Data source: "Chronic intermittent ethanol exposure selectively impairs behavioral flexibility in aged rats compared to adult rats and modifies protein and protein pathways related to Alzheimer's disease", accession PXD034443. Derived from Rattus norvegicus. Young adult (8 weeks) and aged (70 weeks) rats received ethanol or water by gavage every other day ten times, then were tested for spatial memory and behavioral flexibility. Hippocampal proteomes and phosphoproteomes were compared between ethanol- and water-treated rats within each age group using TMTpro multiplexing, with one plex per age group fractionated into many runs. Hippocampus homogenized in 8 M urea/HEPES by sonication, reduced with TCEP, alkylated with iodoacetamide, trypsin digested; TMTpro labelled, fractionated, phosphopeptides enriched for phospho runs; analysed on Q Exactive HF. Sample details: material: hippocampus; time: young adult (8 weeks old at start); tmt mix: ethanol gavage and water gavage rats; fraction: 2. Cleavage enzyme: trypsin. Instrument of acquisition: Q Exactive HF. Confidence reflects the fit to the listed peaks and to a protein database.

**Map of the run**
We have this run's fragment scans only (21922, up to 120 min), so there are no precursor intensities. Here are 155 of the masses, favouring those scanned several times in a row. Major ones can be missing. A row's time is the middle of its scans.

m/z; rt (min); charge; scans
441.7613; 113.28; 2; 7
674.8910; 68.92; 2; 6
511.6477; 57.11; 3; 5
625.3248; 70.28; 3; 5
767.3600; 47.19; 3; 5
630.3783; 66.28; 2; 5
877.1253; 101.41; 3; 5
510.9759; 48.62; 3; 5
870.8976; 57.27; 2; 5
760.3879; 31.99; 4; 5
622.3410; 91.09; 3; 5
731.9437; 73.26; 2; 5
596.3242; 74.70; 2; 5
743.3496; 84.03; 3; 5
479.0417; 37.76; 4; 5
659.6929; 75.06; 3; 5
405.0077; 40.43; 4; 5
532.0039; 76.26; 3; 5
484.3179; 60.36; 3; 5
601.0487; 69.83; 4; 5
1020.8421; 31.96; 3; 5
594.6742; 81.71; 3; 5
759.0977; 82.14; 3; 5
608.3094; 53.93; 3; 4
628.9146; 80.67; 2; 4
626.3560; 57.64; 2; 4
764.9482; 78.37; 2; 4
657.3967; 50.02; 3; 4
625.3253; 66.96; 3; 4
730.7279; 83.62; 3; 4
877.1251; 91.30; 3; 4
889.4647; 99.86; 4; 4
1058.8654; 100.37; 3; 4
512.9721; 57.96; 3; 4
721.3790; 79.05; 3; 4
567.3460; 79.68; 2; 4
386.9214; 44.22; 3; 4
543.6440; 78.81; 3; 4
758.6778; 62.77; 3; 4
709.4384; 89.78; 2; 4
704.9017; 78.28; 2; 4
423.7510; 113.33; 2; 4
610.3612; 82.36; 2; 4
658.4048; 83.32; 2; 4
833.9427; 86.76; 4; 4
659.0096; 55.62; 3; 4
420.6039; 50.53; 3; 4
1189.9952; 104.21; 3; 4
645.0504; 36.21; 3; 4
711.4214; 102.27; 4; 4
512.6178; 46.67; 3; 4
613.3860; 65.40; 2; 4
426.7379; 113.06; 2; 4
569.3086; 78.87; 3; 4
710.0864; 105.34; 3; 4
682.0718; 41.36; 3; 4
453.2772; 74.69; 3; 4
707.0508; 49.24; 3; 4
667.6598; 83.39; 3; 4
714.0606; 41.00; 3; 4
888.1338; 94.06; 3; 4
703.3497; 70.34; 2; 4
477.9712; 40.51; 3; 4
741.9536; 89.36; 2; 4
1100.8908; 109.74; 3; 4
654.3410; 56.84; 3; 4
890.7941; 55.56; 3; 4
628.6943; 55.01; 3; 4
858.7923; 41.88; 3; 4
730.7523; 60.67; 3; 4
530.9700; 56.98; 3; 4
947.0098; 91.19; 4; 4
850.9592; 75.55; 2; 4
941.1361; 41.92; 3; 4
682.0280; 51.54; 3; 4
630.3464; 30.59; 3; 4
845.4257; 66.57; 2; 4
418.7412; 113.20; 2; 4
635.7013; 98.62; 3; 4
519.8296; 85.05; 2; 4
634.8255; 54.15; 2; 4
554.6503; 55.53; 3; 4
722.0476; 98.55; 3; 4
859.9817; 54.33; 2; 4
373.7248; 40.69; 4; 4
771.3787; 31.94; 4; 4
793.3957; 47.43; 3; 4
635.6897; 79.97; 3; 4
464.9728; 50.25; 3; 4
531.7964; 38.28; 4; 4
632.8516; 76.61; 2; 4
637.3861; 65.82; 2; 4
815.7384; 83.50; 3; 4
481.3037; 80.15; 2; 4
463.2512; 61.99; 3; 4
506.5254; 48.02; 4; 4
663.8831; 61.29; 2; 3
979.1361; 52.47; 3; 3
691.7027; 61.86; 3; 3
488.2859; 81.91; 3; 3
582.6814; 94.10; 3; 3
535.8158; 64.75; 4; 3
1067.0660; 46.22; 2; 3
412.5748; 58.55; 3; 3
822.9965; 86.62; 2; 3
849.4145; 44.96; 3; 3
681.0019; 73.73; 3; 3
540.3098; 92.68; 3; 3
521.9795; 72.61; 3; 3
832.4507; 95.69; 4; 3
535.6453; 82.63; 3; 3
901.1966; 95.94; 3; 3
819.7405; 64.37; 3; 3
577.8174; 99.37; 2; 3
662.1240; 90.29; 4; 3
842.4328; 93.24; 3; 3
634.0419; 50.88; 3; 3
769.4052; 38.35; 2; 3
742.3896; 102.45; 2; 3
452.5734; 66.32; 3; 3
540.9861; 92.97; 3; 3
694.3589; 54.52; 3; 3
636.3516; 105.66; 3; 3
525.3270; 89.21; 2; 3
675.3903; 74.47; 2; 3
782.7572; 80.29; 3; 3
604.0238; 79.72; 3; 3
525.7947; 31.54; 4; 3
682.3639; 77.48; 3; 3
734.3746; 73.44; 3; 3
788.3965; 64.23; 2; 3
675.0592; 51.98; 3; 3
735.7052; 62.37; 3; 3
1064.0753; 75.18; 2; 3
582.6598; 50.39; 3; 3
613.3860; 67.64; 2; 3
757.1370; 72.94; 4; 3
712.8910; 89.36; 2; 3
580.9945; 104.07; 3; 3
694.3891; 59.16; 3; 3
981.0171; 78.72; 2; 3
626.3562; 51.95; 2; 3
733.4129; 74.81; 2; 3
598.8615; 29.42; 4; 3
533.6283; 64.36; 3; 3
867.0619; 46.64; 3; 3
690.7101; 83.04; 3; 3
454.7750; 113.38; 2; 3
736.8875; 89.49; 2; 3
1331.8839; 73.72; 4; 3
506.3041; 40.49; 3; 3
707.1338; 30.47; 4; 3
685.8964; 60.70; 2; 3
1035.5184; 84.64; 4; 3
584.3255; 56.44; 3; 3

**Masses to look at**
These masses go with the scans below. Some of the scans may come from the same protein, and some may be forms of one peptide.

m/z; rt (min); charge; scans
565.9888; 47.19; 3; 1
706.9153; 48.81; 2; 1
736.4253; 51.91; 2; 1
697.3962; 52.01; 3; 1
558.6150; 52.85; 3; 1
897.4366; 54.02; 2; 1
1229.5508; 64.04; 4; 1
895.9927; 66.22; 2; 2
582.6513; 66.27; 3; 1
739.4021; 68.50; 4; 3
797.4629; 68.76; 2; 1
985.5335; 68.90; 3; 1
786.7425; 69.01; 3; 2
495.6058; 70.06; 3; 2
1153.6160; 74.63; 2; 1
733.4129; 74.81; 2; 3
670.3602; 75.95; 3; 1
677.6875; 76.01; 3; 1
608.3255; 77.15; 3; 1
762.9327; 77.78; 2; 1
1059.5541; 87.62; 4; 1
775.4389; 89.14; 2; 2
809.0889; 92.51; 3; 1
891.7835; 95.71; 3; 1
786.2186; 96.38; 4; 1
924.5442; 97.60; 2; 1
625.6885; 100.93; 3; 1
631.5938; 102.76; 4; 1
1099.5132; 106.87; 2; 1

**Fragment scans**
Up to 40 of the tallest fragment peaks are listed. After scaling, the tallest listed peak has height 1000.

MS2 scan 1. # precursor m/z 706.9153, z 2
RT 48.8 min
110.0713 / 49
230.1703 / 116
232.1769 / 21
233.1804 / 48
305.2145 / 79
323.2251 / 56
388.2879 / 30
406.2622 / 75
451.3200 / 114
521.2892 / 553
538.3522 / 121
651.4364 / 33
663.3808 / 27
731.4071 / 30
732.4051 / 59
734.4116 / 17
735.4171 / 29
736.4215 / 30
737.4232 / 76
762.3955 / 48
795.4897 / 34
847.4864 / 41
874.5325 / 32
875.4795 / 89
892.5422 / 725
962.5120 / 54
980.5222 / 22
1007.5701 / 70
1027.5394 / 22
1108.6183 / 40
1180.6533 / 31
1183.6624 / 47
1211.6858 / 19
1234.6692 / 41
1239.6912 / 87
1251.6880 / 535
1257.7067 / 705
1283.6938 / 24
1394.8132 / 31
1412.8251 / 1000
Peptide candidates:
1. [TMTpro]-TDPSGLSK[TMTpro] (almost certain, 99%)
Source protein: CD166 antigen (Alcam, O35112)
Annotated peaks: tag ion 305.2145; b1 406.2622; y1 451.3200; b2 521.2892; y2 538.3522; y3 651.4364; b5 762.3955; y5 795.4897; a6 847.4864; y6-H2O 874.5325; b6 875.4795; y6 892.5422; b7 962.5120; y7 1007.5701; p 1412.8251

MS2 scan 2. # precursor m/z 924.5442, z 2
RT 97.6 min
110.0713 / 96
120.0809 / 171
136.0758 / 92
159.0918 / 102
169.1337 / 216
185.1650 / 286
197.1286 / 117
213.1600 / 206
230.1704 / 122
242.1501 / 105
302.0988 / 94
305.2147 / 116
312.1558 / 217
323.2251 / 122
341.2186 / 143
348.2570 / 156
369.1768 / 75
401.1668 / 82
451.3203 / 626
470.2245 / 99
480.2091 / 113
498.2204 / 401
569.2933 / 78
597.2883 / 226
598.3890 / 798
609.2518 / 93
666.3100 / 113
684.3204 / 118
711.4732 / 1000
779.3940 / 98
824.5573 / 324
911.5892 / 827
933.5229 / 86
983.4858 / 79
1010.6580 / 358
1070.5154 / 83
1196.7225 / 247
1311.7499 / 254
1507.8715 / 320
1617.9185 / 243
Peptide candidates:
1. VLQPVDGEVSILFK[TMTpro] (almost certain, 99%)
Source protein: CD166 antigen (Alcam, O35112)
Annotated peaks: imm. F 120.0809; internal PV-CO 169.1337; a2 185.1650; internal PV 197.1286; b2 213.1600; internal LQ 242.1501; internal DGE 302.0988; tag ion 305.2147; internal PVD 312.1558; b3 341.2186; internal PVDG 369.1768; internal VDGE 401.1668; y1 451.3203; internal PVDGE 498.2204; internal PVDGEV 597.2883; y2 598.3890; y3 711.4732; y4 824.5573; y5 911.5892; y6 1010.6580; y8 1196.7225; y9 1311.7499; y11 1507.8715; y12-H2O 1617.9185

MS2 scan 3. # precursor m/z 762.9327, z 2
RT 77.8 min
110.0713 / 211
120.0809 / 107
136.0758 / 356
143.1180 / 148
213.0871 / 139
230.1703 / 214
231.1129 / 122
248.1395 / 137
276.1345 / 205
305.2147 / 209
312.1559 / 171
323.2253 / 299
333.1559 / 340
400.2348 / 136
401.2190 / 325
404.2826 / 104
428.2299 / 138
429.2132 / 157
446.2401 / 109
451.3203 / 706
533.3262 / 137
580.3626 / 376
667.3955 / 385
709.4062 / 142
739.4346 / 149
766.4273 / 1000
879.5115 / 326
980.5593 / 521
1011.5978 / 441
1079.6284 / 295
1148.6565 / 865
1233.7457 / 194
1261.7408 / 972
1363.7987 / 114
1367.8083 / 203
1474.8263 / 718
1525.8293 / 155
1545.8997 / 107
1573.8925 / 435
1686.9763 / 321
Peptide candidates:
1. QFGIVTIGEEK[TMTpro] (almost certain, 99%)
Source protein: Neuronal membrane glycoprotein M6-a (Gpm6a, Q812E9)
Annotated peaks: imm. F 120.0809; a2 248.1395; b2 276.1345; tag ion 305.2147; b3 333.1559; b4-H2O 428.2299; b4-NH3 429.2132; b4 446.2401; y1 451.3203; y2 580.3626; y3 709.4062; y4 766.4273; y5 879.5115; y6 980.5593; y7 1079.6284

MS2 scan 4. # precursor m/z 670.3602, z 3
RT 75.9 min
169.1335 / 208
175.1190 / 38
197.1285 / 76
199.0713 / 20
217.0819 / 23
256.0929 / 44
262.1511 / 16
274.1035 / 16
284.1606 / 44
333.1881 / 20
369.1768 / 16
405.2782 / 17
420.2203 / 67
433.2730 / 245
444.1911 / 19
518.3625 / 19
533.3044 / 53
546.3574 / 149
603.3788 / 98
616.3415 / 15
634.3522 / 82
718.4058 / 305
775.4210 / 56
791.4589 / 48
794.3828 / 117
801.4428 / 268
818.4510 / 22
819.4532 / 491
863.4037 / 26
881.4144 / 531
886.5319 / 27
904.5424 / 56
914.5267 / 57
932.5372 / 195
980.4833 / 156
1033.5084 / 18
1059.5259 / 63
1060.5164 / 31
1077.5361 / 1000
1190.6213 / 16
Peptide candidates:
1. [TMTpro]-QIGDTLPVSC[Carbamidomethyl]TISASR (almost certain, 99%)
Source protein: CD166 antigen (Alcam, O35112)
Annotated peaks: internal PV-CO 169.1335; y1 175.1190; internal PV 197.1285; internal DT-H2O 199.0713; internal DT 217.0819; internal GDT-H2O 256.0929; y2 262.1511; internal GDT 274.1035; internal PVS 284.1606; y3 333.1881; a1 405.2782; y4 420.2203; b1 433.2730; internal PVSC[Carbamidomethyl] 444.1911; a2 518.3625; y5 533.3044; b2 546.3574; b3 603.3788; y6-H2O 616.3415; y6 634.3522; b4 718.4058; a5 791.4589; y7 794.3828; b5-H2O 801.4428; b5 819.4532; y8-H2O 863.4037; y8 881.4144; a6 904.5424; b6-H2O 914.5267; b6 932.5372; y9 980.4833; y10-H2O 1059.5259; y10-NH3 1060.5164; y10 1077.5361; y11 1190.6213

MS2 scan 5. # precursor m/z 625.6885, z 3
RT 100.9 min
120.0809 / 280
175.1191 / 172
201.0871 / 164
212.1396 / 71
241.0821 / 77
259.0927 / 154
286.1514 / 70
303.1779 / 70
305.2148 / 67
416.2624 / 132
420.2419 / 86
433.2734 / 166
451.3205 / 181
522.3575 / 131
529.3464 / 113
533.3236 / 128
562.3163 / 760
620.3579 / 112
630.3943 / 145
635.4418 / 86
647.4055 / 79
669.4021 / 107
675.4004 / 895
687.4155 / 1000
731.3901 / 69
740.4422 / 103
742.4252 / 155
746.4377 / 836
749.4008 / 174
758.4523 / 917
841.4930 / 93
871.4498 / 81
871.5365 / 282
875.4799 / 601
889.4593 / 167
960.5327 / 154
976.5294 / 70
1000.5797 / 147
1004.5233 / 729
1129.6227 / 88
Peptide candidates:
1. [TMTpro]-QELAEELAGTILQR (almost certain, 99%)
Source protein: Rab effector MyRIP (Myrip, Q7TNY7)
Annotated peaks: y1 175.1191; internal AE 201.0871; internal EE-H2O 241.0821; internal EE 259.0927; y2-NH3 286.1514; y2 303.1779; tag ion 305.2148; y3 416.2624; b1 433.2734; y4 529.3464; b2 562.3163; y5 630.3943; a3 647.4055; y6-H2O 669.4021; b3 675.4004; y6 687.4155; y7-H2O 740.4422; b4 746.4377; y7 758.4523; y8 871.5365; b5 875.4799; a6 976.5294; y9 1000.5797; b6 1004.5233; y10 1129.6227

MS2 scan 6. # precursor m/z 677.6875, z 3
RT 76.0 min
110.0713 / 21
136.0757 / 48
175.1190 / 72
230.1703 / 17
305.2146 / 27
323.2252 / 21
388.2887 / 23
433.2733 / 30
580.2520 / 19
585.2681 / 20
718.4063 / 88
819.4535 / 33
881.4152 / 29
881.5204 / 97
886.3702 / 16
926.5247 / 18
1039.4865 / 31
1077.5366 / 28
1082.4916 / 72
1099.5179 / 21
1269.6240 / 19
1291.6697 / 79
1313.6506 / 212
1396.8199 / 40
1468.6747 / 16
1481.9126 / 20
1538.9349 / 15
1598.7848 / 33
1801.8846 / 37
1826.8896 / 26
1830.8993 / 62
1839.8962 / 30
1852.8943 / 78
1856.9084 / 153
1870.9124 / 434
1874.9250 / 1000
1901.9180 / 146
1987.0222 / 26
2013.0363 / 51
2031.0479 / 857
Peptide candidates: no confident match

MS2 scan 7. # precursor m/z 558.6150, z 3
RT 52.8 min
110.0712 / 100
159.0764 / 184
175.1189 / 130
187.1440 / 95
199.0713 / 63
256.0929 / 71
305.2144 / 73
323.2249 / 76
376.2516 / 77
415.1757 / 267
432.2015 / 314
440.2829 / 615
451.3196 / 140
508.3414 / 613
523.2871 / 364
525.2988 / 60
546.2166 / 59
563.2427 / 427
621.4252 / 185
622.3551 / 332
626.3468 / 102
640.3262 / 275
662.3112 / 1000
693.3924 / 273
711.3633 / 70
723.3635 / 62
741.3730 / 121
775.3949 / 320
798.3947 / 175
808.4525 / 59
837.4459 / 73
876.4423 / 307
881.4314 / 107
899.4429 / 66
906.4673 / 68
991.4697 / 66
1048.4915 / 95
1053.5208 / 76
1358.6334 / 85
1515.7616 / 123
Peptide candidates:
1. [TMTpro]-SAYGDTIVMPC[Carbamidomethyl]R (almost certain, 98%)
Source protein: CD166 antigen (Alcam, O35112)
Annotated peaks: y1 175.1189; tag ion 305.2144; y3-NH3 415.1757; y3 432.2015; y4-NH3 546.2166; y4 563.2427; b3 626.3468; y5 662.3112; y6 775.3949; b5 798.3947; y7 876.4423; b6-H2O 881.4314; b6 899.4429; y8 991.4697; y9 1048.4915

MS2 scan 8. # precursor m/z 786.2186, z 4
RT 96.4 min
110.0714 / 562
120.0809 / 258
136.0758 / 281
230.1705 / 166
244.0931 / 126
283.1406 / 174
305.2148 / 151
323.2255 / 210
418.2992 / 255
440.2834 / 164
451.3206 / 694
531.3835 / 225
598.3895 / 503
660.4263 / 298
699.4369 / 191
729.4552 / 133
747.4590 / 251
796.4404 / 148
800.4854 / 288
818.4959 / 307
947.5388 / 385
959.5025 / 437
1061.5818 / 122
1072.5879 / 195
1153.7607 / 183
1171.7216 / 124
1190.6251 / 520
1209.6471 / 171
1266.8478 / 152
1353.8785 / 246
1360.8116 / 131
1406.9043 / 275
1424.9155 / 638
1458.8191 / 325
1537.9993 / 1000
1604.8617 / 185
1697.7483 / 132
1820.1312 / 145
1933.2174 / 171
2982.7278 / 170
Peptide candidates:
1. [TMTpro]-K[TMTpro]LVGFISAIPANIHIYDTEK[TMTpro] (almost certain, 98%)
Source protein: Glycylpeptide N-tetradecanoyltransferase 1 (Nmt1, Q8K1Q0)
Annotated peaks: imm. H 110.0714; imm. F 120.0809; imm. Y 136.0758; internal PAN 283.1406; tag ion 305.2148; y1 451.3206; y4 796.4404; y5 959.5025; y6 1072.5879; b5 1153.7607; y7 1209.6471; b6 1266.8478; b7 1353.8785; b8-H2O 1406.9043; b8 1424.9155; b9 1537.9993; y11 1604.8617; b12 1820.1312; b13 1933.2174

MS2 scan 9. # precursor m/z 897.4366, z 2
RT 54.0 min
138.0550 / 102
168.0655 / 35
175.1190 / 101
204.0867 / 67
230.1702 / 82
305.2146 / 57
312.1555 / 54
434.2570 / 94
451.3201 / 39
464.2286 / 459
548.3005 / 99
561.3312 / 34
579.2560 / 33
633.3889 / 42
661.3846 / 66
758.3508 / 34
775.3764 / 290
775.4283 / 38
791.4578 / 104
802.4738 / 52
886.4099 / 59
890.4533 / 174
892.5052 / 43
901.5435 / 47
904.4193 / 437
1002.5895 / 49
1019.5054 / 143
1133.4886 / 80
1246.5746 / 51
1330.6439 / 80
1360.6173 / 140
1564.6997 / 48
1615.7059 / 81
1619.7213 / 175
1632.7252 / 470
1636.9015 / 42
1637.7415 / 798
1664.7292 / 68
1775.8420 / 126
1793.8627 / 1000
Peptide candidates:
1. [TMTpro]-ENINDEPVDMSAR (almost certain, 99%)
Source protein: GATA zinc finger domain containing 2B (Gatad2b, A0A0G2JZR6)
Annotated peaks: y1 175.1190; tag ion 305.2146; internal PVD 312.1555; b1 434.2570; y4 464.2286; b2 548.3005; y5 579.2560; a3 633.3889; b3 661.3846; y7-NH3 758.3508; y7 775.3764; b4 775.4283; y8-H2O 886.4099; b5 890.4533; y8 904.4193; b6 1019.5054; y10 1133.4886; y11 1246.5746; b9 1330.6439; y12 1360.6173; p 1793.8627

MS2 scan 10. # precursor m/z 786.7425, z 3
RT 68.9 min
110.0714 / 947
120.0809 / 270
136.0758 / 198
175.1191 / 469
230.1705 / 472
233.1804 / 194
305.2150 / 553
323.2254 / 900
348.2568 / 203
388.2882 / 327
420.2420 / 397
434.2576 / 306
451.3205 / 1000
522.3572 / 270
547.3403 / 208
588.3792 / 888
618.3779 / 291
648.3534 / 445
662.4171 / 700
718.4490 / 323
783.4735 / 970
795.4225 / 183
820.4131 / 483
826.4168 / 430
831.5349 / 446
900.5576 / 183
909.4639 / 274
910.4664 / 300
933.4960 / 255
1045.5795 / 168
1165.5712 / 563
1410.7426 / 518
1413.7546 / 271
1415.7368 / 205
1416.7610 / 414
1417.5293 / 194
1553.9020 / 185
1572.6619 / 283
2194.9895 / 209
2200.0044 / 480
Peptide candidates:
1. [TMTpro]-EGSQNLLFPNQPQQPNSR (highly likely, 90%)
Source protein: Roundabout guidance receptor 2 (Robo2, A0ABK0LCL0)
Annotated peaks: imm. F 120.0809; y1 175.1191; tag ion 305.2150; b1 434.2576; b5 820.4131; y7 826.4168; b6 933.4960; y10 1165.5712

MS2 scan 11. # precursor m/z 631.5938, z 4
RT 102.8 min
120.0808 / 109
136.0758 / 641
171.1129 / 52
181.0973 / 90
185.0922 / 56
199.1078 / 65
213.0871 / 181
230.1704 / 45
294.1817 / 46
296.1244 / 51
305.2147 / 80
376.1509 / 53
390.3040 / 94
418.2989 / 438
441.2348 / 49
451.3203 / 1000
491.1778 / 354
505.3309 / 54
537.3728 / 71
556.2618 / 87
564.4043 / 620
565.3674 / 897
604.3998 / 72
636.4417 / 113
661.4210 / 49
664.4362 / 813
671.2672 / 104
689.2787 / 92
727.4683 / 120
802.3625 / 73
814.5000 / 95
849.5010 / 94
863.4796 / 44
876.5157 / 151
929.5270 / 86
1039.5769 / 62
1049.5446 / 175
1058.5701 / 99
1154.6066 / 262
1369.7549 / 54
Peptide candidates:
1. [TMTpro]-IFVPDYDPTIEDSYLK[TMTpro] (almost certain, 99%)
Source protein: Ras-related protein M-Ras (Mras, P97538)
Annotated peaks: imm. F 120.0808; imm. Y 136.0758; internal PT-CO 171.1129; internal PT-H2O 181.0973; internal PD-CO 185.0922; internal PT 199.1078; internal PD 213.0871; tag ion 305.2147; internal PDY 376.1509; a1 390.3040; b1 418.2989; internal PTIE 441.2348; y1 451.3203; internal PDYD 491.1778; a2 537.3728; internal PTIED 556.2618; y2 564.4043; b2 565.3674; a3 636.4417; b3 664.4362; internal PDYDPT 689.2787; y3 727.4683; y4 814.5000; b5 876.5157; y5 929.5270; b6 1039.5769; y6 1058.5701; b7 1154.6066; y9 1369.7549

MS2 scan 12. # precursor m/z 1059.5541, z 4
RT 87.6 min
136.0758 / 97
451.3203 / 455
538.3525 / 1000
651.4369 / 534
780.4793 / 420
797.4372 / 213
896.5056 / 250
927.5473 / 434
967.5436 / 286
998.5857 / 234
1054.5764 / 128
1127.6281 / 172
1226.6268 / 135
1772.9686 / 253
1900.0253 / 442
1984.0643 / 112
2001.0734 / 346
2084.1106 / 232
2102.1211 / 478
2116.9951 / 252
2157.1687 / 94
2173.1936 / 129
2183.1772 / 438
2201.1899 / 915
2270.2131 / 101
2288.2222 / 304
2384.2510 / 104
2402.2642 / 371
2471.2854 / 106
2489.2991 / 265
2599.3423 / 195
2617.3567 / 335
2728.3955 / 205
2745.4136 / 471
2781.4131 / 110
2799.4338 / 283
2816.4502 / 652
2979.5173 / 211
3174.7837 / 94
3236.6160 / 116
Peptide candidates:
1. [TMTpro]-YLSEVASGDNK[TMTpro]QTTVSNSQQAYQEAFEISK[TMTpro] (highly likely, 90%)
Source protein: 14-3-3 protein beta/alpha (Ywhab, P35213)
Annotated peaks: imm. Y 136.0758; y1 451.3203; y2 538.3525; y3 651.4369; y4 780.4793; b4 797.4372; b5 896.5056; y5 927.5473; b6 967.5436; y6 998.5857; b7 1054.5764; y7 1127.6281; b9 1226.6268; b11 1772.9686; b13-H2O 1984.0643; b20-H2O 2728.3955; b21-H2O 2799.4338

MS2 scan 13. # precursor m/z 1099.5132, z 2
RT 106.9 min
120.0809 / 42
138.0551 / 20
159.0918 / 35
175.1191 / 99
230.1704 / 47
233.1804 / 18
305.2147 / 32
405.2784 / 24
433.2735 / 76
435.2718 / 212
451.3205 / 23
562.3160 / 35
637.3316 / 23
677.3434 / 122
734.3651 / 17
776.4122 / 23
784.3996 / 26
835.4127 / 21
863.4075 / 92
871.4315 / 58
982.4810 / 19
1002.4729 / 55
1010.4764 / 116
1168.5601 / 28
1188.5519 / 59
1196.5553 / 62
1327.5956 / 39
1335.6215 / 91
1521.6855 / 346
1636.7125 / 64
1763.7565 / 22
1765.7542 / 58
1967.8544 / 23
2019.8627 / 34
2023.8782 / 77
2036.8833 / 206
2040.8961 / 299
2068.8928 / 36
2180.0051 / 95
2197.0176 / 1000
Peptide candidates:
1. [TMTpro]-QEDGEFWMSFSDFLR (almost certain, 99%)
Source protein: Calpain-2 catalytic subunit (Capn2, Q07009)
Annotated peaks: imm. F 120.0809; imm. W 159.0918; y1 175.1191; tag ion 305.2147; a1 405.2784; b1 433.2735; y3 435.2718; b2 562.3160; y5 637.3316; b3 677.3434; b4 734.3651; y6 784.3996; a5 835.4127; b5 863.4075; y7 871.4315; a6 982.4810; y8 1002.4729; b6 1010.4764; a7 1168.5601; y9 1188.5519; b7 1196.5553; b8 1327.5956; y10 1335.6215; y12 1521.6855; y13 1636.7125; b12 1763.7565; y14 1765.7542

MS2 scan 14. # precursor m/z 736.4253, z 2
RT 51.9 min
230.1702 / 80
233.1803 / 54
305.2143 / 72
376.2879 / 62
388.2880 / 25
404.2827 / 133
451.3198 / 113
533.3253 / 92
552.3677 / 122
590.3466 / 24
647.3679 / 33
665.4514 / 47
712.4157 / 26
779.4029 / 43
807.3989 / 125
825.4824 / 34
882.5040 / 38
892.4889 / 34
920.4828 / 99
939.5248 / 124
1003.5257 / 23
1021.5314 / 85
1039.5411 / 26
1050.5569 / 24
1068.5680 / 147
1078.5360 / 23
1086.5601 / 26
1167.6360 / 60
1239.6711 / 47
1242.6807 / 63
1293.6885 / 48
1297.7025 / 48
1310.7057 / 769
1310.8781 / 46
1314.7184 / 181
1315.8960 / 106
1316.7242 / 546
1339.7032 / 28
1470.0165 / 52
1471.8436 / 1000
Peptide candidates:
1. [TMTpro]-VEGGC[Carbamidomethyl]ITK[TMTpro] (almost certain, 99%)
Source protein: CD151 antigen (Cd151, Q9QZA6)
Annotated peaks: tag ion 305.2143; a1 376.2879; b1 404.2827; y1 451.3198; b2 533.3253; y2 552.3677; b3 590.3466; b4 647.3679; y3 665.4514; a5 779.4029; b5 807.3989; y4 825.4824; y5 882.5040; a6 892.4889; b6 920.4828; y6 939.5248; b7-H2O 1003.5257; b7 1021.5314; y7-H2O 1050.5569; y7 1068.5680; p 1471.8436

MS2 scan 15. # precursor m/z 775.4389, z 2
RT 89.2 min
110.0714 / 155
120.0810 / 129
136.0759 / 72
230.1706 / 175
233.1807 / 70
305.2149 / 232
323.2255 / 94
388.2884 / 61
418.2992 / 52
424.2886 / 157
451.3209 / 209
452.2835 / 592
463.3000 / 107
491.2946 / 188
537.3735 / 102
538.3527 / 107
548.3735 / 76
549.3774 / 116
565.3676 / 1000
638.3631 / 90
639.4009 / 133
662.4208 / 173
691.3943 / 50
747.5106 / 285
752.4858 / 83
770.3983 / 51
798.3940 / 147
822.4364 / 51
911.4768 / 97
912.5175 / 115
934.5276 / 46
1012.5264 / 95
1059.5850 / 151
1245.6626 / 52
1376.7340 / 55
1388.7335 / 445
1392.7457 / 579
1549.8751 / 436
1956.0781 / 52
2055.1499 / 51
Peptide candidates:
1. [TMTpro]-WFC[Carbamidomethyl]LTSK[TMTpro] (almost certain, 99%)
Source protein: Ras GTPase-activating protein 2 (Rasa2, Q63713)
Annotated peaks: imm. F 120.0810; tag ion 305.2149; y1 451.3209; a1 463.3000; b1 491.2946; y2 538.3527; b2 638.3631; y3 639.4009; y4 752.4858; a3 770.3983; b3 798.3940; b4 911.4768; y5 912.5175; b5 1012.5264; y6 1059.5850; p 1549.8751

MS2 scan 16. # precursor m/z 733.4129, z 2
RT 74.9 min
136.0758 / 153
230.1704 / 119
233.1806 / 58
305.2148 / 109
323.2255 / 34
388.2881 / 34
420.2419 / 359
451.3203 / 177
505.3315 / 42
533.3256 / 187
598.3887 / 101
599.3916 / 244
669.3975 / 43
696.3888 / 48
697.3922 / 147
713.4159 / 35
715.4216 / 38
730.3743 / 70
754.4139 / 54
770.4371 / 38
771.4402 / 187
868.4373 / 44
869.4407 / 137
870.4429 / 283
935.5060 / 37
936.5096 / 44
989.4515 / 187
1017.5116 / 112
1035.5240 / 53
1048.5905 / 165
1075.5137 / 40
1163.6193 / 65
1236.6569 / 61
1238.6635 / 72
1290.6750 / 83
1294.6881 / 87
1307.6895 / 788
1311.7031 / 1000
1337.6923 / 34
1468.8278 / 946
Peptide candidates:
1. [TMTpro]-DLYGDFK[TMTpro] (almost certain, 99%)
Source protein: Neuronal membrane glycoprotein M6-a (Gpm6a, Q812E9)
Annotated peaks: imm. Y 136.0758; tag ion 305.2148; b1 420.2419; y1 451.3203; a2 505.3315; b2 533.3256; y2 598.3887; b3 696.3888; y3 713.4159; y4 770.4371; b5 868.4373

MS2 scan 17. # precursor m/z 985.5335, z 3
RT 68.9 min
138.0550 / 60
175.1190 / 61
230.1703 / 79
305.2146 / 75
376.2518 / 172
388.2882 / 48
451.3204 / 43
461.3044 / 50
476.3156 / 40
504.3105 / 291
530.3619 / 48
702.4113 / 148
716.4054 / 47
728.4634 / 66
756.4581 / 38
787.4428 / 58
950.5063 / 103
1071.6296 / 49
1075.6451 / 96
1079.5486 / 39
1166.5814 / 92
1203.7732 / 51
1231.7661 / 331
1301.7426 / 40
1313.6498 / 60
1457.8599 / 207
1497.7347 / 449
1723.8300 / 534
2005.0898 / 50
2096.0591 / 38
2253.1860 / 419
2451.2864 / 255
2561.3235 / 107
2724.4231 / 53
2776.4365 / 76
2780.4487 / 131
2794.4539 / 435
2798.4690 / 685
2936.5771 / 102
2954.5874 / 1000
Peptide candidates:
1. [TMTpro]-AQPTPK[TMTpro]PEPSFSEYASVQVQR (almost certain, 99%)
Source protein: Tyrosine-protein phosphatase non-receptor type substrate 1 (Sirpa, P97710)
Annotated peaks: y1 175.1190; tag ion 305.2146; b1 376.2518; a2 476.3156; b2 504.3105; internal PK[TMTpro] 530.3619; b4 702.4113; y6 716.4054; internal PTPK[TMTpro] 728.4634; internal PK[TMTpro]PE 756.4581; y7 787.4428; y8 950.5063; y9 1079.5486; y10 1166.5814; a6 1203.7732; b6 1231.7661; y11 1313.6498; b8 1457.8599; y13 1497.7347; y15 1723.8300; b13 2005.0898; y17 2253.1860; y19 2451.2864; y20-H2O 2561.3235; p 2954.5874

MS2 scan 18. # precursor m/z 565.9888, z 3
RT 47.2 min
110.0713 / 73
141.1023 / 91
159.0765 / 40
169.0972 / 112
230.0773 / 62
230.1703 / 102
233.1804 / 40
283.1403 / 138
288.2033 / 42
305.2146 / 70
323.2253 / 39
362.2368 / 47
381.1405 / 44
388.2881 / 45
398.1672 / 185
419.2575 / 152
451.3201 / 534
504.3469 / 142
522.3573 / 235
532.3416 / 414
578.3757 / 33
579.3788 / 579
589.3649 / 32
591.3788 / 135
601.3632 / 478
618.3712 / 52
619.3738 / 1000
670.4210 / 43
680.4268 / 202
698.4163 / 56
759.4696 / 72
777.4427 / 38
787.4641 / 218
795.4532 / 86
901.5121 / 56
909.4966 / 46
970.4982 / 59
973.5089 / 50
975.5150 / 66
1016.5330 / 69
Peptide candidates:
1. [TMTpro]-GGLSPANDTGAK[TMTpro] (almost certain, 99%)
Source protein: Glycylpeptide N-tetradecanoyltransferase 1 (Nmt1, Q8K1Q0)
Annotated peaks: internal PA-CO 141.1023; internal TG 159.0765; internal PA 169.0972; internal ND 230.0773; internal PAN 283.1403; tag ion 305.2146; b1 362.2368; internal PAND 398.1672; b2 419.2575; y1 451.3201; a3 504.3469; y2 522.3573; b3 532.3416; y3 579.3788; a4 591.3788; b4-H2O 601.3632; b4 619.3738; y4 680.4268; b5-H2O 698.4163; a6 759.4696; y5-H2O 777.4427; b6 787.4641; y5 795.4532; b7 901.5121; y6 909.4966; b8 1016.5330

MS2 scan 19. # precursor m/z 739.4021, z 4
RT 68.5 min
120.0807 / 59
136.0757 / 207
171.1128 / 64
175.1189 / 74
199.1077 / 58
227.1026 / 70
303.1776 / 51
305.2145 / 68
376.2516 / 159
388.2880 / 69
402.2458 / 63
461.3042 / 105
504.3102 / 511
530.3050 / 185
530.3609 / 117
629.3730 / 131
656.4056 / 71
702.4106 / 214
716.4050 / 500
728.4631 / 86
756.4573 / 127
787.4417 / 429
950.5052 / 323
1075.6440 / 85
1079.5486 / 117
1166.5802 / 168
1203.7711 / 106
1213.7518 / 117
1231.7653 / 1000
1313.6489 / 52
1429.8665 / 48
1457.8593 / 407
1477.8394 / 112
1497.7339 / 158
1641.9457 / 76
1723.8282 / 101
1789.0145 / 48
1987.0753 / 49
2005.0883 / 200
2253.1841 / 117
Same neutral mass as scan 17, in a different charge state and at about the same time. Shared peaks include that scan's y7, y8, y9, y10, y11, y13, y15 and y17.
Peptide candidates:
1. [TMTpro]-AQPTPK[TMTpro]PEPSFSEYASVQVQR (almost certain, 99%)
Source protein: Tyrosine-protein phosphatase non-receptor type substrate 1 (Sirpa, P97710)
Annotated peaks: imm. F 120.0807; imm. Y 136.0757; internal PT-CO 171.1128; y1 175.1189; internal PT 199.1077; internal PE 227.1026; y2 303.1776; tag ion 305.2145; b1 376.2516; y3 402.2458; b2 504.3102; y4 530.3050; internal PK[TMTpro] 530.3609; y5 629.3730; b7-NH3 2+ 656.4056; b4 702.4106; y6 716.4050; internal PTPK[TMTpro] 728.4631; internal PK[TMTpro]PE 756.4573; y7 787.4417; y8 950.5052; y9 1079.5486; y10 1166.5802; a6 1203.7711; b6-H2O 1213.7518; b6 1231.7653; y11 1313.6489; a8 1429.8665; b8 1457.8593; y13 1497.7339; b10 1641.9457; y15 1723.8282; b11 1789.0145; b13-H2O 1987.0753; b13 2005.0883; y17 2253.1841

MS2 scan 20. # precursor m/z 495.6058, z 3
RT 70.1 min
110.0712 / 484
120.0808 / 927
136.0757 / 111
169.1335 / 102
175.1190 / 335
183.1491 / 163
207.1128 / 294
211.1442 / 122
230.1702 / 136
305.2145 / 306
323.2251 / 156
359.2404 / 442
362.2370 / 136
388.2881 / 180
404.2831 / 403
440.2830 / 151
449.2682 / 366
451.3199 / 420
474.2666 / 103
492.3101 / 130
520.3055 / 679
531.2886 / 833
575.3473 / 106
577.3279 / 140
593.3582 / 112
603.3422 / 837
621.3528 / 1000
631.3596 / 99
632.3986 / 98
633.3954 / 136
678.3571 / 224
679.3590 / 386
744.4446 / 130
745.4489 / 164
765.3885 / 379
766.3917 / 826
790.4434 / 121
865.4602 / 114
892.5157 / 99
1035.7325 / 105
Peptide candidates:
1. [TMTpro]-GSATVSFGDLAR (almost certain, 99%)
Source protein: Arginine-hydroxylase NDUFAF5, mitochondrial (Ndufaf5, B2GV71)
Annotated peaks: imm. F 120.0808; y1 175.1190; tag ion 305.2145; y3 359.2404; b1 362.2370; b2 449.2682; y4 474.2666; a3 492.3101; b3 520.3055; y5 531.2886; a4 593.3582; b4-H2O 603.3422; b4 621.3528; y6 678.3571; y7 765.3885

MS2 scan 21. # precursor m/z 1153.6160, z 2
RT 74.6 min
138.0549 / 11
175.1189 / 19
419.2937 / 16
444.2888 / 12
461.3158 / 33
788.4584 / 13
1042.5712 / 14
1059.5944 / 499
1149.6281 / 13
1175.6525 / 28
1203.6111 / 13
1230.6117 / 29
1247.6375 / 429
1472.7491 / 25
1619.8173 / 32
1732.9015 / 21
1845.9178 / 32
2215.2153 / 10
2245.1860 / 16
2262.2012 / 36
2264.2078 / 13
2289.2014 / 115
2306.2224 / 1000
Peptide candidates:
1. [TMTpro]-RPTEIC[Carbamidomethyl]ADPQFIIGGATR (highly likely, 90%)
Source protein: Calpain-2 catalytic subunit (Capn2, Q07009)
Annotated peaks: y1 175.1189; b1 461.3158; b4 788.4584; y10-NH3 1042.5712; y10 1059.5944; b8-NH3 1230.6117; b8 1247.6375; b10 1472.7491; b11 1619.8173; b12 1732.9015; y17 1845.9178; p 2306.2224

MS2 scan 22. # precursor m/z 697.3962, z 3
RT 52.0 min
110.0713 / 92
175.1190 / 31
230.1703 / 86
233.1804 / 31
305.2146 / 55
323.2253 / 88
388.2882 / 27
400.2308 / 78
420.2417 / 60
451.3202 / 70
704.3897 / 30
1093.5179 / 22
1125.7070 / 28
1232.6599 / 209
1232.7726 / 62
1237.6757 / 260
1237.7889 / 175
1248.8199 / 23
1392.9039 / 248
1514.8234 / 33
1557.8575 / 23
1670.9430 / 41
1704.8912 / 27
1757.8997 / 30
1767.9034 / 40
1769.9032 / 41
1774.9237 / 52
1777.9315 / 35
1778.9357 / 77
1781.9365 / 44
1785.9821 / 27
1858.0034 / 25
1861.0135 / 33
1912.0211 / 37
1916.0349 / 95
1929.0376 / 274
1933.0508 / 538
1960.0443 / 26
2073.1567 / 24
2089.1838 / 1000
Peptide candidates:
1. [TMTpro]-DLGNMEENK[TMTpro]K[TMTpro] (highly likely, 90%)
Source protein: CD166 antigen (Alcam, O35112)
Annotated peaks: tag ion 305.2146; b1 420.2417; y1 451.3202; b4 704.3897; b7 1093.5179; y8 1557.8575; y9 1670.9430

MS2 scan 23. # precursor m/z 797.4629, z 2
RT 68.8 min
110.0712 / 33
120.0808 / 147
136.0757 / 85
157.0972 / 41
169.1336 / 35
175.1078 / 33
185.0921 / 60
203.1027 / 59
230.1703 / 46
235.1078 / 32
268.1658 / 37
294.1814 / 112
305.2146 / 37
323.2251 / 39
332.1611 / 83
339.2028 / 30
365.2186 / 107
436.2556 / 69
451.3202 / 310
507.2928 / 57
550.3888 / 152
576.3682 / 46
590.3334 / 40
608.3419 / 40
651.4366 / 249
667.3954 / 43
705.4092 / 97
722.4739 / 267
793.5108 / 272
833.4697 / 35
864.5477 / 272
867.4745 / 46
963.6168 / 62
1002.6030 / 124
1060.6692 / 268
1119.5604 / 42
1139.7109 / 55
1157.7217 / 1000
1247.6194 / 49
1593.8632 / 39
Peptide candidates:
1. TTFSPPVAAATVK[TMTpro] (almost certain, 99%)
Source protein: RAP1 GTPase activating protein 2 (Rap1gap2, A0A8I6AMZ1)
Annotated peaks: imm. F 120.0808; a2 175.1078; b2-H2O 185.0921; b2 203.1027; internal FS 235.1078; internal PVA 268.1658; internal PPV 294.1814; tag ion 305.2146; b3-H2O 332.1611; internal PVAA 339.2028; internal PPVA 365.2186; internal PPVAA 436.2556; y1 451.3202; internal PPVAAA 507.2928; y2 550.3888; y3 651.4366; y4 722.4739; y5 793.5108; y6 864.5477; y7 963.6168; y8 1060.6692; y9-H2O 1139.7109; y9 1157.7217

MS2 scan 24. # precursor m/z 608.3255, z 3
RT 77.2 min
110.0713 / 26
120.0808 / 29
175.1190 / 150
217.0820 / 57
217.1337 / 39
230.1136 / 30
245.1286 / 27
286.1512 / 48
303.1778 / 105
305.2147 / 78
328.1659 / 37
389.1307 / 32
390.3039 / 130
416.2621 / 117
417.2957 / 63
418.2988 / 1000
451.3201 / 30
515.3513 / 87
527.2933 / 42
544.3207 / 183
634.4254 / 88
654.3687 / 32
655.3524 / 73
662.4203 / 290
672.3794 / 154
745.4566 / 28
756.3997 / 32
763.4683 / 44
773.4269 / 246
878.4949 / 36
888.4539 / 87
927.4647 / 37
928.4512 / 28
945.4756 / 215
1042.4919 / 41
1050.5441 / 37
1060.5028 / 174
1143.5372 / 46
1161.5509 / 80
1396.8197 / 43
Peptide candidates:
1. [TMTpro]-LPFTDGDTQQLQR (almost certain, 99%)
Source protein: RAP1 GTPase activating protein 2 (Rap1gap2, A0A8I6AMZ1)
Annotated peaks: imm. F 120.0808; y1 175.1190; internal TD 217.0820; internal PF-CO 217.1337; internal TQ 230.1136; internal PF 245.1286; y2-NH3 286.1512; y2 303.1778; tag ion 305.2147; internal TDGD 389.1307; a1 390.3039; y3 416.2621; b1 418.2988; b2 515.3513; y4-NH3 527.2933; y4 544.3207; a3 634.4254; y5-NH3 655.3524; b3 662.4203; y5 672.3794; b4-H2O 745.4566; y6-NH3 756.3997; b4 763.4683; y6 773.4269; b5 878.4949; y7 888.4539; y8-H2O 927.4647; y8-NH3 928.4512; y8 945.4756; y9-H2O 1042.4919; b7 1050.5441; y9 1060.5028; y10-H2O 1143.5372; y10 1161.5509

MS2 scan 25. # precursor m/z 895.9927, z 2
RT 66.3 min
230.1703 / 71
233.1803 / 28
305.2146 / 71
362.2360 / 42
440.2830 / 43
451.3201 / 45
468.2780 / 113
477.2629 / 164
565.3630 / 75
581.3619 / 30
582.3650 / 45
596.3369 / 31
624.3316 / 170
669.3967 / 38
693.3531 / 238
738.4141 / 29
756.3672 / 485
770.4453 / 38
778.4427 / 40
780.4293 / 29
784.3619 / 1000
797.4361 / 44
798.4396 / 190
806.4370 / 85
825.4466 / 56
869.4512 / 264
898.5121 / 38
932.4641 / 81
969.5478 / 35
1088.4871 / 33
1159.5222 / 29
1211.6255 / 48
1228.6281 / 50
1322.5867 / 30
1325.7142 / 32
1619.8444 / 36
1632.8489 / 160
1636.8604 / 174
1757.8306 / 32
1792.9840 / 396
Peptide candidates:
1. [TMTpro]-YLSEVASGDNK[TMTpro] (highly likely, 90%)
Source protein: 14-3-3 protein beta/alpha (Ywhab, P35213)
Annotated peaks: tag ion 305.2146; a1 440.2830; y1 451.3201; b1 468.2780; y2 565.3630; b2 581.3619; b4 797.4361; y5-H2O 806.4370

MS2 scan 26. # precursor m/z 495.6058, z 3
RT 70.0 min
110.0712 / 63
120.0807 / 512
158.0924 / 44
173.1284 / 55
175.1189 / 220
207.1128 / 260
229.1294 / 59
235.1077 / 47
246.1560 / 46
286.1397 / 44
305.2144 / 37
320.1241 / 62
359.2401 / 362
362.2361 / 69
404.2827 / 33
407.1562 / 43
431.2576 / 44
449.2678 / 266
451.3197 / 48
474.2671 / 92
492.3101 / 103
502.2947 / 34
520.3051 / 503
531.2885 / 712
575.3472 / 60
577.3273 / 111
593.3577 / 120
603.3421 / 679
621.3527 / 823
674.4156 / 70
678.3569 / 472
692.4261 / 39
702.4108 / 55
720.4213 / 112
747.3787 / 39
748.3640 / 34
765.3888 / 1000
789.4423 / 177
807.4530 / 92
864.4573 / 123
Same precursor as scan 20 and at about the same time. Shared peaks include that scan's b3, b4, y1, y3, y4, y5, y6 and y7.
Peptide candidates:
1. [TMTpro]-GSATVSFGDLAR (almost certain, 99%)
Source protein: Arginine-hydroxylase NDUFAF5, mitochondrial (Ndufaf5, B2GV71)
Annotated peaks: imm. F 120.0807; y1-NH3 158.0924; y1 175.1189; internal SF-CO 207.1128; y2-NH3 229.1294; internal SF 235.1077; y2 246.1560; internal GDL 286.1397; tag ion 305.2144; internal FGD 320.1241; y3 359.2401; b1 362.2361; internal SFGD 407.1562; b2-H2O 431.2576; b2 449.2678; y4 474.2671; a3 492.3101; b3-H2O 502.2947; b3 520.3051; y5 531.2885; a4 593.3577; b4-H2O 603.3421; b4 621.3527; y6 678.3569; a5 692.4261; b5-H2O 702.4108; b5 720.4213; y7-H2O 747.3787; y7-NH3 748.3640; y7 765.3888; b6-H2O 789.4423; b6 807.4530; y8 864.4573

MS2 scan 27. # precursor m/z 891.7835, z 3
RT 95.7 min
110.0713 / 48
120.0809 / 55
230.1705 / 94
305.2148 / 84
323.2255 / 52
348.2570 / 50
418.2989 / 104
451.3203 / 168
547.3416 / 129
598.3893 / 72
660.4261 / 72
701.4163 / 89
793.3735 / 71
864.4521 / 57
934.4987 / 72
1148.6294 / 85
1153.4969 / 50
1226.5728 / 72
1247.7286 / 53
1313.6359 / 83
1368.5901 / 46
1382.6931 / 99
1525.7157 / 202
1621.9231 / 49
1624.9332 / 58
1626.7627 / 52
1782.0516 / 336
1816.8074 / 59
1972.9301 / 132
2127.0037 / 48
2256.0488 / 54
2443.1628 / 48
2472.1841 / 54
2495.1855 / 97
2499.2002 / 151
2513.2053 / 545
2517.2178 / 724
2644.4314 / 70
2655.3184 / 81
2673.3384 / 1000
Peptide candidates:
1. [TMTpro]-LEIC[Carbamidomethyl]NLTPDTLTC[Carbamidomethyl]DSYK[TMTpro], carrying a sodium ion in place of a proton (+21.982 Da) at an undetermined site (highly likely, 90%)
Source protein: Calpain-2 catalytic subunit (Capn2, Q07009)
Annotated peaks: tag ion 305.2148; b1 418.2989; y1 451.3203; b2 547.3416; b3 660.4261; y3 701.4163; b5 934.4987; b7 1148.6294; b9 1382.6931; y10 1525.7157; y11 1626.7627; b14 1972.9301; y15 2127.0037; y16 2256.0488; p 2673.3384

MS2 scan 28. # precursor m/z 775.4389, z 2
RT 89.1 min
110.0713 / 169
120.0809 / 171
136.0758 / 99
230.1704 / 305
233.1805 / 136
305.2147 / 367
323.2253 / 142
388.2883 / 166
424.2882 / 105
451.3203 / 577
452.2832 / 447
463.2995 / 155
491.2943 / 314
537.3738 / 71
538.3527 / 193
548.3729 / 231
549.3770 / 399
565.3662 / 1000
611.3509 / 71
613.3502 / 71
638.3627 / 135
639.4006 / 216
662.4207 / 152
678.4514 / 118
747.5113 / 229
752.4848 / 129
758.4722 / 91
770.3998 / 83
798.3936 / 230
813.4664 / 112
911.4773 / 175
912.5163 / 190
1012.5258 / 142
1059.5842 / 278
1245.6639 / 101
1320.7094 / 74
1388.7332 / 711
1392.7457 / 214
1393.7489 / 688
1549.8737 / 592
The same precursor as scan 15 and at about the same time. Shared peaks include that scan's b4, b5, y1, y2, y3, y4, y5 and y6.
Peptide candidates:
1. [TMTpro]-WFC[Carbamidomethyl]LTSK[TMTpro] (almost certain, 99%)
Source protein: Ras GTPase-activating protein 2 (Rasa2, Q63713)
Annotated peaks: imm. F 120.0809; tag ion 305.2147; y1 451.3203; a1 463.2995; b1 491.2943; y2 538.3527; b2 638.3627; y3 639.4006; y4 752.4848; a3 770.3998; b3 798.3936; b4 911.4773; y5 912.5163; b5 1012.5258; y6 1059.5842; p 1549.8737

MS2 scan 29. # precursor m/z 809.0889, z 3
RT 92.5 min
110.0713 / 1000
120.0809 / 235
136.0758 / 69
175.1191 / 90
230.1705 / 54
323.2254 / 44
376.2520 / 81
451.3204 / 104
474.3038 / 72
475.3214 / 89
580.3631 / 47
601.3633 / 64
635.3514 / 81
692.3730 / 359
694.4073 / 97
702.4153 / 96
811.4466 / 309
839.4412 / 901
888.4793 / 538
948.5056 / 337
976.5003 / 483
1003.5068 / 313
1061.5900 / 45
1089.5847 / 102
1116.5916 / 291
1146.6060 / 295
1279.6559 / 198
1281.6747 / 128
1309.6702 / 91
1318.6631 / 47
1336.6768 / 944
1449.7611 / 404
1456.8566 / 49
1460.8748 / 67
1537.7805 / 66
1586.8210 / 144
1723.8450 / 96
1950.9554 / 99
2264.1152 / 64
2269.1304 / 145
Peptide candidates:
1. [TMTpro]-AVC[Carbamidomethyl]GFHLGYLDGEVELVSR (almost certain, 99%)
Source protein: Synaptic vesicle membrane protein VAT-1 homolog (Vat1, Q3MIE4)
Annotated peaks: imm. H 110.0713; imm. F 120.0809; imm. Y 136.0758; y1 175.1191; b1 376.2520; y4 474.3038; b2 475.3214; b3 635.3514; b4 692.3730; y6 702.4153; a5 811.4466; b5 839.4412; y8 888.4793; a6 948.5056; b6 976.5003; y9 1003.5068; a7 1061.5900; b7 1089.5847; y10 1116.5916; b8 1146.6060; y11 1279.6559; a9 1281.6747; b9 1309.6702; y12-H2O 1318.6631; y12 1336.6768; y13 1449.7611; b11 1537.7805; y14 1586.8210; b13 1723.8450; y17 1950.9554

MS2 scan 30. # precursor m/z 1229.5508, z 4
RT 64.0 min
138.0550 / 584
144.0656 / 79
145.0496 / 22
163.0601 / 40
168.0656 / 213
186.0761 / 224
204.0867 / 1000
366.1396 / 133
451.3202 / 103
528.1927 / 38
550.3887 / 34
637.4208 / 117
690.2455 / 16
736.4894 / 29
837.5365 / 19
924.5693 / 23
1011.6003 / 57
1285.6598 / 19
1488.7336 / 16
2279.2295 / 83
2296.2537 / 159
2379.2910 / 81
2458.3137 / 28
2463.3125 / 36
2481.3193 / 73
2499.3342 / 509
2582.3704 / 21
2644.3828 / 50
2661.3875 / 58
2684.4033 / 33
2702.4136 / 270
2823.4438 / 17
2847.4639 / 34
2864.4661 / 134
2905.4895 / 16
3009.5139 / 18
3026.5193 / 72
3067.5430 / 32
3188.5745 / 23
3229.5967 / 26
Peptide candidates:
1. [TMTpro]-SNVSYNISSTVSVK[TMTpro], glycosylated (about 2821 Da of glycan, composition uncertain), taking the precursor as the M+1 isotope peak (highly likely, 90%)
Source protein: Tyrosine-protein phosphatase non-receptor type substrate 1 (Sirpa, P97710)
Annotated peaks: HexNAc fragment oxonium 138.0550; HexNAc fragment oxonium 144.0656; HexNAc-2H2O oxonium 168.0656; HexNAc-H2O oxonium 186.0761; HexNAc oxonium 204.0867; HexHexNAc oxonium 366.1396; y1 451.3202; Hex2HexNAc oxonium 528.1927; y2 550.3887; y3 637.4208; y4 736.4894; y5 837.5365; y6 924.5693; y7 1011.6003; Y1 2296.2537; Y2 2499.3342; Y3 2661.3875; Y4 2823.4438

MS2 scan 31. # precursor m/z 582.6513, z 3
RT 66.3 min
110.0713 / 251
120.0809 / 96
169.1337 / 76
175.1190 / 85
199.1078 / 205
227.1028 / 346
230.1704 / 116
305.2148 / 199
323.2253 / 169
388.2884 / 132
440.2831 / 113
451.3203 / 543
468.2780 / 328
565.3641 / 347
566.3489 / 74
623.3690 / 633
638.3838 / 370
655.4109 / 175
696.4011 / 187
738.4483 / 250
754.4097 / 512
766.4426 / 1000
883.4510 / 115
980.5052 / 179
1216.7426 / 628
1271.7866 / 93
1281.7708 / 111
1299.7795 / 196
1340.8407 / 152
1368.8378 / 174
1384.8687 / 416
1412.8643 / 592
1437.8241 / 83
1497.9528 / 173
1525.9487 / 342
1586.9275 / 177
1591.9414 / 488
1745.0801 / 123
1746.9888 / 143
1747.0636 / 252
Peptide candidates:
1. [TMTpro]-YLGQPEMGDK[TMTpro] (almost certain, 99%)
Source protein: Mediator of RNA polymerase II transcription subunit 18 (Med18, B0BN39)
Annotated peaks: tag ion 305.2148; a1 440.2831; y1 451.3203; b1 468.2780; y2 566.3489; y3 623.3690; b3 638.3838; a4 738.4483; y4 754.4097; b4 766.4426; y5 883.4510; y6 980.5052

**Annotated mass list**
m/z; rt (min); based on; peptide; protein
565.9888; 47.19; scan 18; [TMTpro]-GGLSPANDTGAK[TMTpro]; Nmt1
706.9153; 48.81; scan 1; [TMTpro]-TDPSGLSK[TMTpro]; Alcam
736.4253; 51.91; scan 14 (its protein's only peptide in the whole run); [TMTpro]-VEGGC[Carbamidomethyl]ITK[TMTpro]; Cd151 (rests on one peptide)
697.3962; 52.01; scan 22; [TMTpro]-DLGNMEENK[TMTpro]K[TMTpro]; Alcam
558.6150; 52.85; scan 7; [TMTpro]-SAYGDTIVMPC[Carbamidomethyl]R; Alcam
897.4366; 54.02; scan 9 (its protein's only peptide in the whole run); [TMTpro]-ENINDEPVDMSAR; Gatad2b (rests on one peptide)
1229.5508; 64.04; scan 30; [TMTpro]-SNVSYNISSTVSVK[TMTpro], glycosylated (about 2821 Da of glycan, composition uncertain), taking the precursor as the M+1 isotope peak; Sirpa
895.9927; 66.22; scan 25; [TMTpro]-YLSEVASGDNK[TMTpro]; Ywhab
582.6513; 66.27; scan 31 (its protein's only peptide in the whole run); [TMTpro]-YLGQPEMGDK[TMTpro]; Med18 (rests on one peptide)
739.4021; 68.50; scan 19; [TMTpro]-AQPTPK[TMTpro]PEPSFSEYASVQVQR; Sirpa
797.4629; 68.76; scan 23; TTFSPPVAAATVK[TMTpro]; Rap1gap2
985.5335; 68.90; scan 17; [TMTpro]-AQPTPK[TMTpro]PEPSFSEYASVQVQR; Sirpa
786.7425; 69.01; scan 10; [TMTpro]-EGSQNLLFPNQPQQPNSR; Robo2
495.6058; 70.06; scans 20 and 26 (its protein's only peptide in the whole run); [TMTpro]-GSATVSFGDLAR; Ndufaf5 (rests on one peptide)
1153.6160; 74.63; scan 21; [TMTpro]-RPTEIC[Carbamidomethyl]ADPQFIIGGATR; Capn2
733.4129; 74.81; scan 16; [TMTpro]-DLYGDFK[TMTpro]; Gpm6a
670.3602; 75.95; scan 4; [TMTpro]-QIGDTLPVSC[Carbamidomethyl]TISASR; Alcam
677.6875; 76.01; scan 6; unlabelled; -
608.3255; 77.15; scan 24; [TMTpro]-LPFTDGDTQQLQR; Rap1gap2
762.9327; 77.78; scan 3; QFGIVTIGEEK[TMTpro]; Gpm6a
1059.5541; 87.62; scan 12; [TMTpro]-YLSEVASGDNK[TMTpro]QTTVSNSQQAYQEAFEISK[TMTpro]; Ywhab
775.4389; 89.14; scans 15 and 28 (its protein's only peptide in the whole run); [TMTpro]-WFC[Carbamidomethyl]LTSK[TMTpro]; Rasa2 (rests on one peptide)
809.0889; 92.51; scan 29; [TMTpro]-AVC[Carbamidomethyl]GFHLGYLDGEVELVSR; Vat1
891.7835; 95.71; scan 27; [TMTpro]-LEIC[Carbamidomethyl]NLTPDTLTC[Carbamidomethyl]DSYK[TMTpro] + a sodium ion in place of a proton (+21.982 Da) (site open); Capn2
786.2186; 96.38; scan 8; [TMTpro]-K[TMTpro]LVGFISAIPANIHIYDTEK[TMTpro]; Nmt1
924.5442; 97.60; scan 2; VLQPVDGEVSILFK[TMTpro]; Alcam
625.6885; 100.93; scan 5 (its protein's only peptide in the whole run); [TMTpro]-QELAEELAGTILQR; Myrip (rests on one peptide)
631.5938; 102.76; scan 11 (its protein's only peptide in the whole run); [TMTpro]-IFVPDYDPTIEDSYLK[TMTpro]; Mras (rests on one peptide)
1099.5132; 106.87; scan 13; [TMTpro]-QEDGEFWMSFSDFLR; Capn2

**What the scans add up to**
- Scans 1, 2, 4, 7 and 22: 5 peptides of CD166 antigen (Alcam, O35112). These scans cover residues 33-44, 176-189, 345-360, 424-431 and 564-573 of its 583 residues.
- Scans 3 and 16: 2 peptides of Neuronal membrane glycoprotein M6-a (Gpm6a, Q812E9). These scans cover residues 112-118 and 179-189 of its 278 residues.
- Scans 8 and 18: 2 peptides of Glycylpeptide N-tetradecanoyltransferase 1 (Nmt1, Q8K1Q0). These scans cover residues 44-55 and 221-240 of its 496 residues.
- Scans 12 and 25: 2 peptides of 14-3-3 protein beta/alpha (Ywhab, P35213). These scans cover residues 130-159 of its 246 residues.
- Scans 13, 21 and 27: 3 peptides of Calpain-2 catalytic subunit (Capn2, Q07009). These scans cover residues 77-94, 319-333 and 338-354 of its 700 residues.
- Scans 17, 19 and 30: 2 peptides of Tyrosine-protein phosphatase non-receptor type substrate 1 (Sirpa, P97710). These scans cover residues 204-217 and 488-508 of its 509 residues.
- Scans 23 and 24: 2 peptides of RAP1 GTPase activating protein 2 (Rap1gap2, A0A8I6AMZ1). These scans cover residues 416-428 and 618-630 of its 808 residues.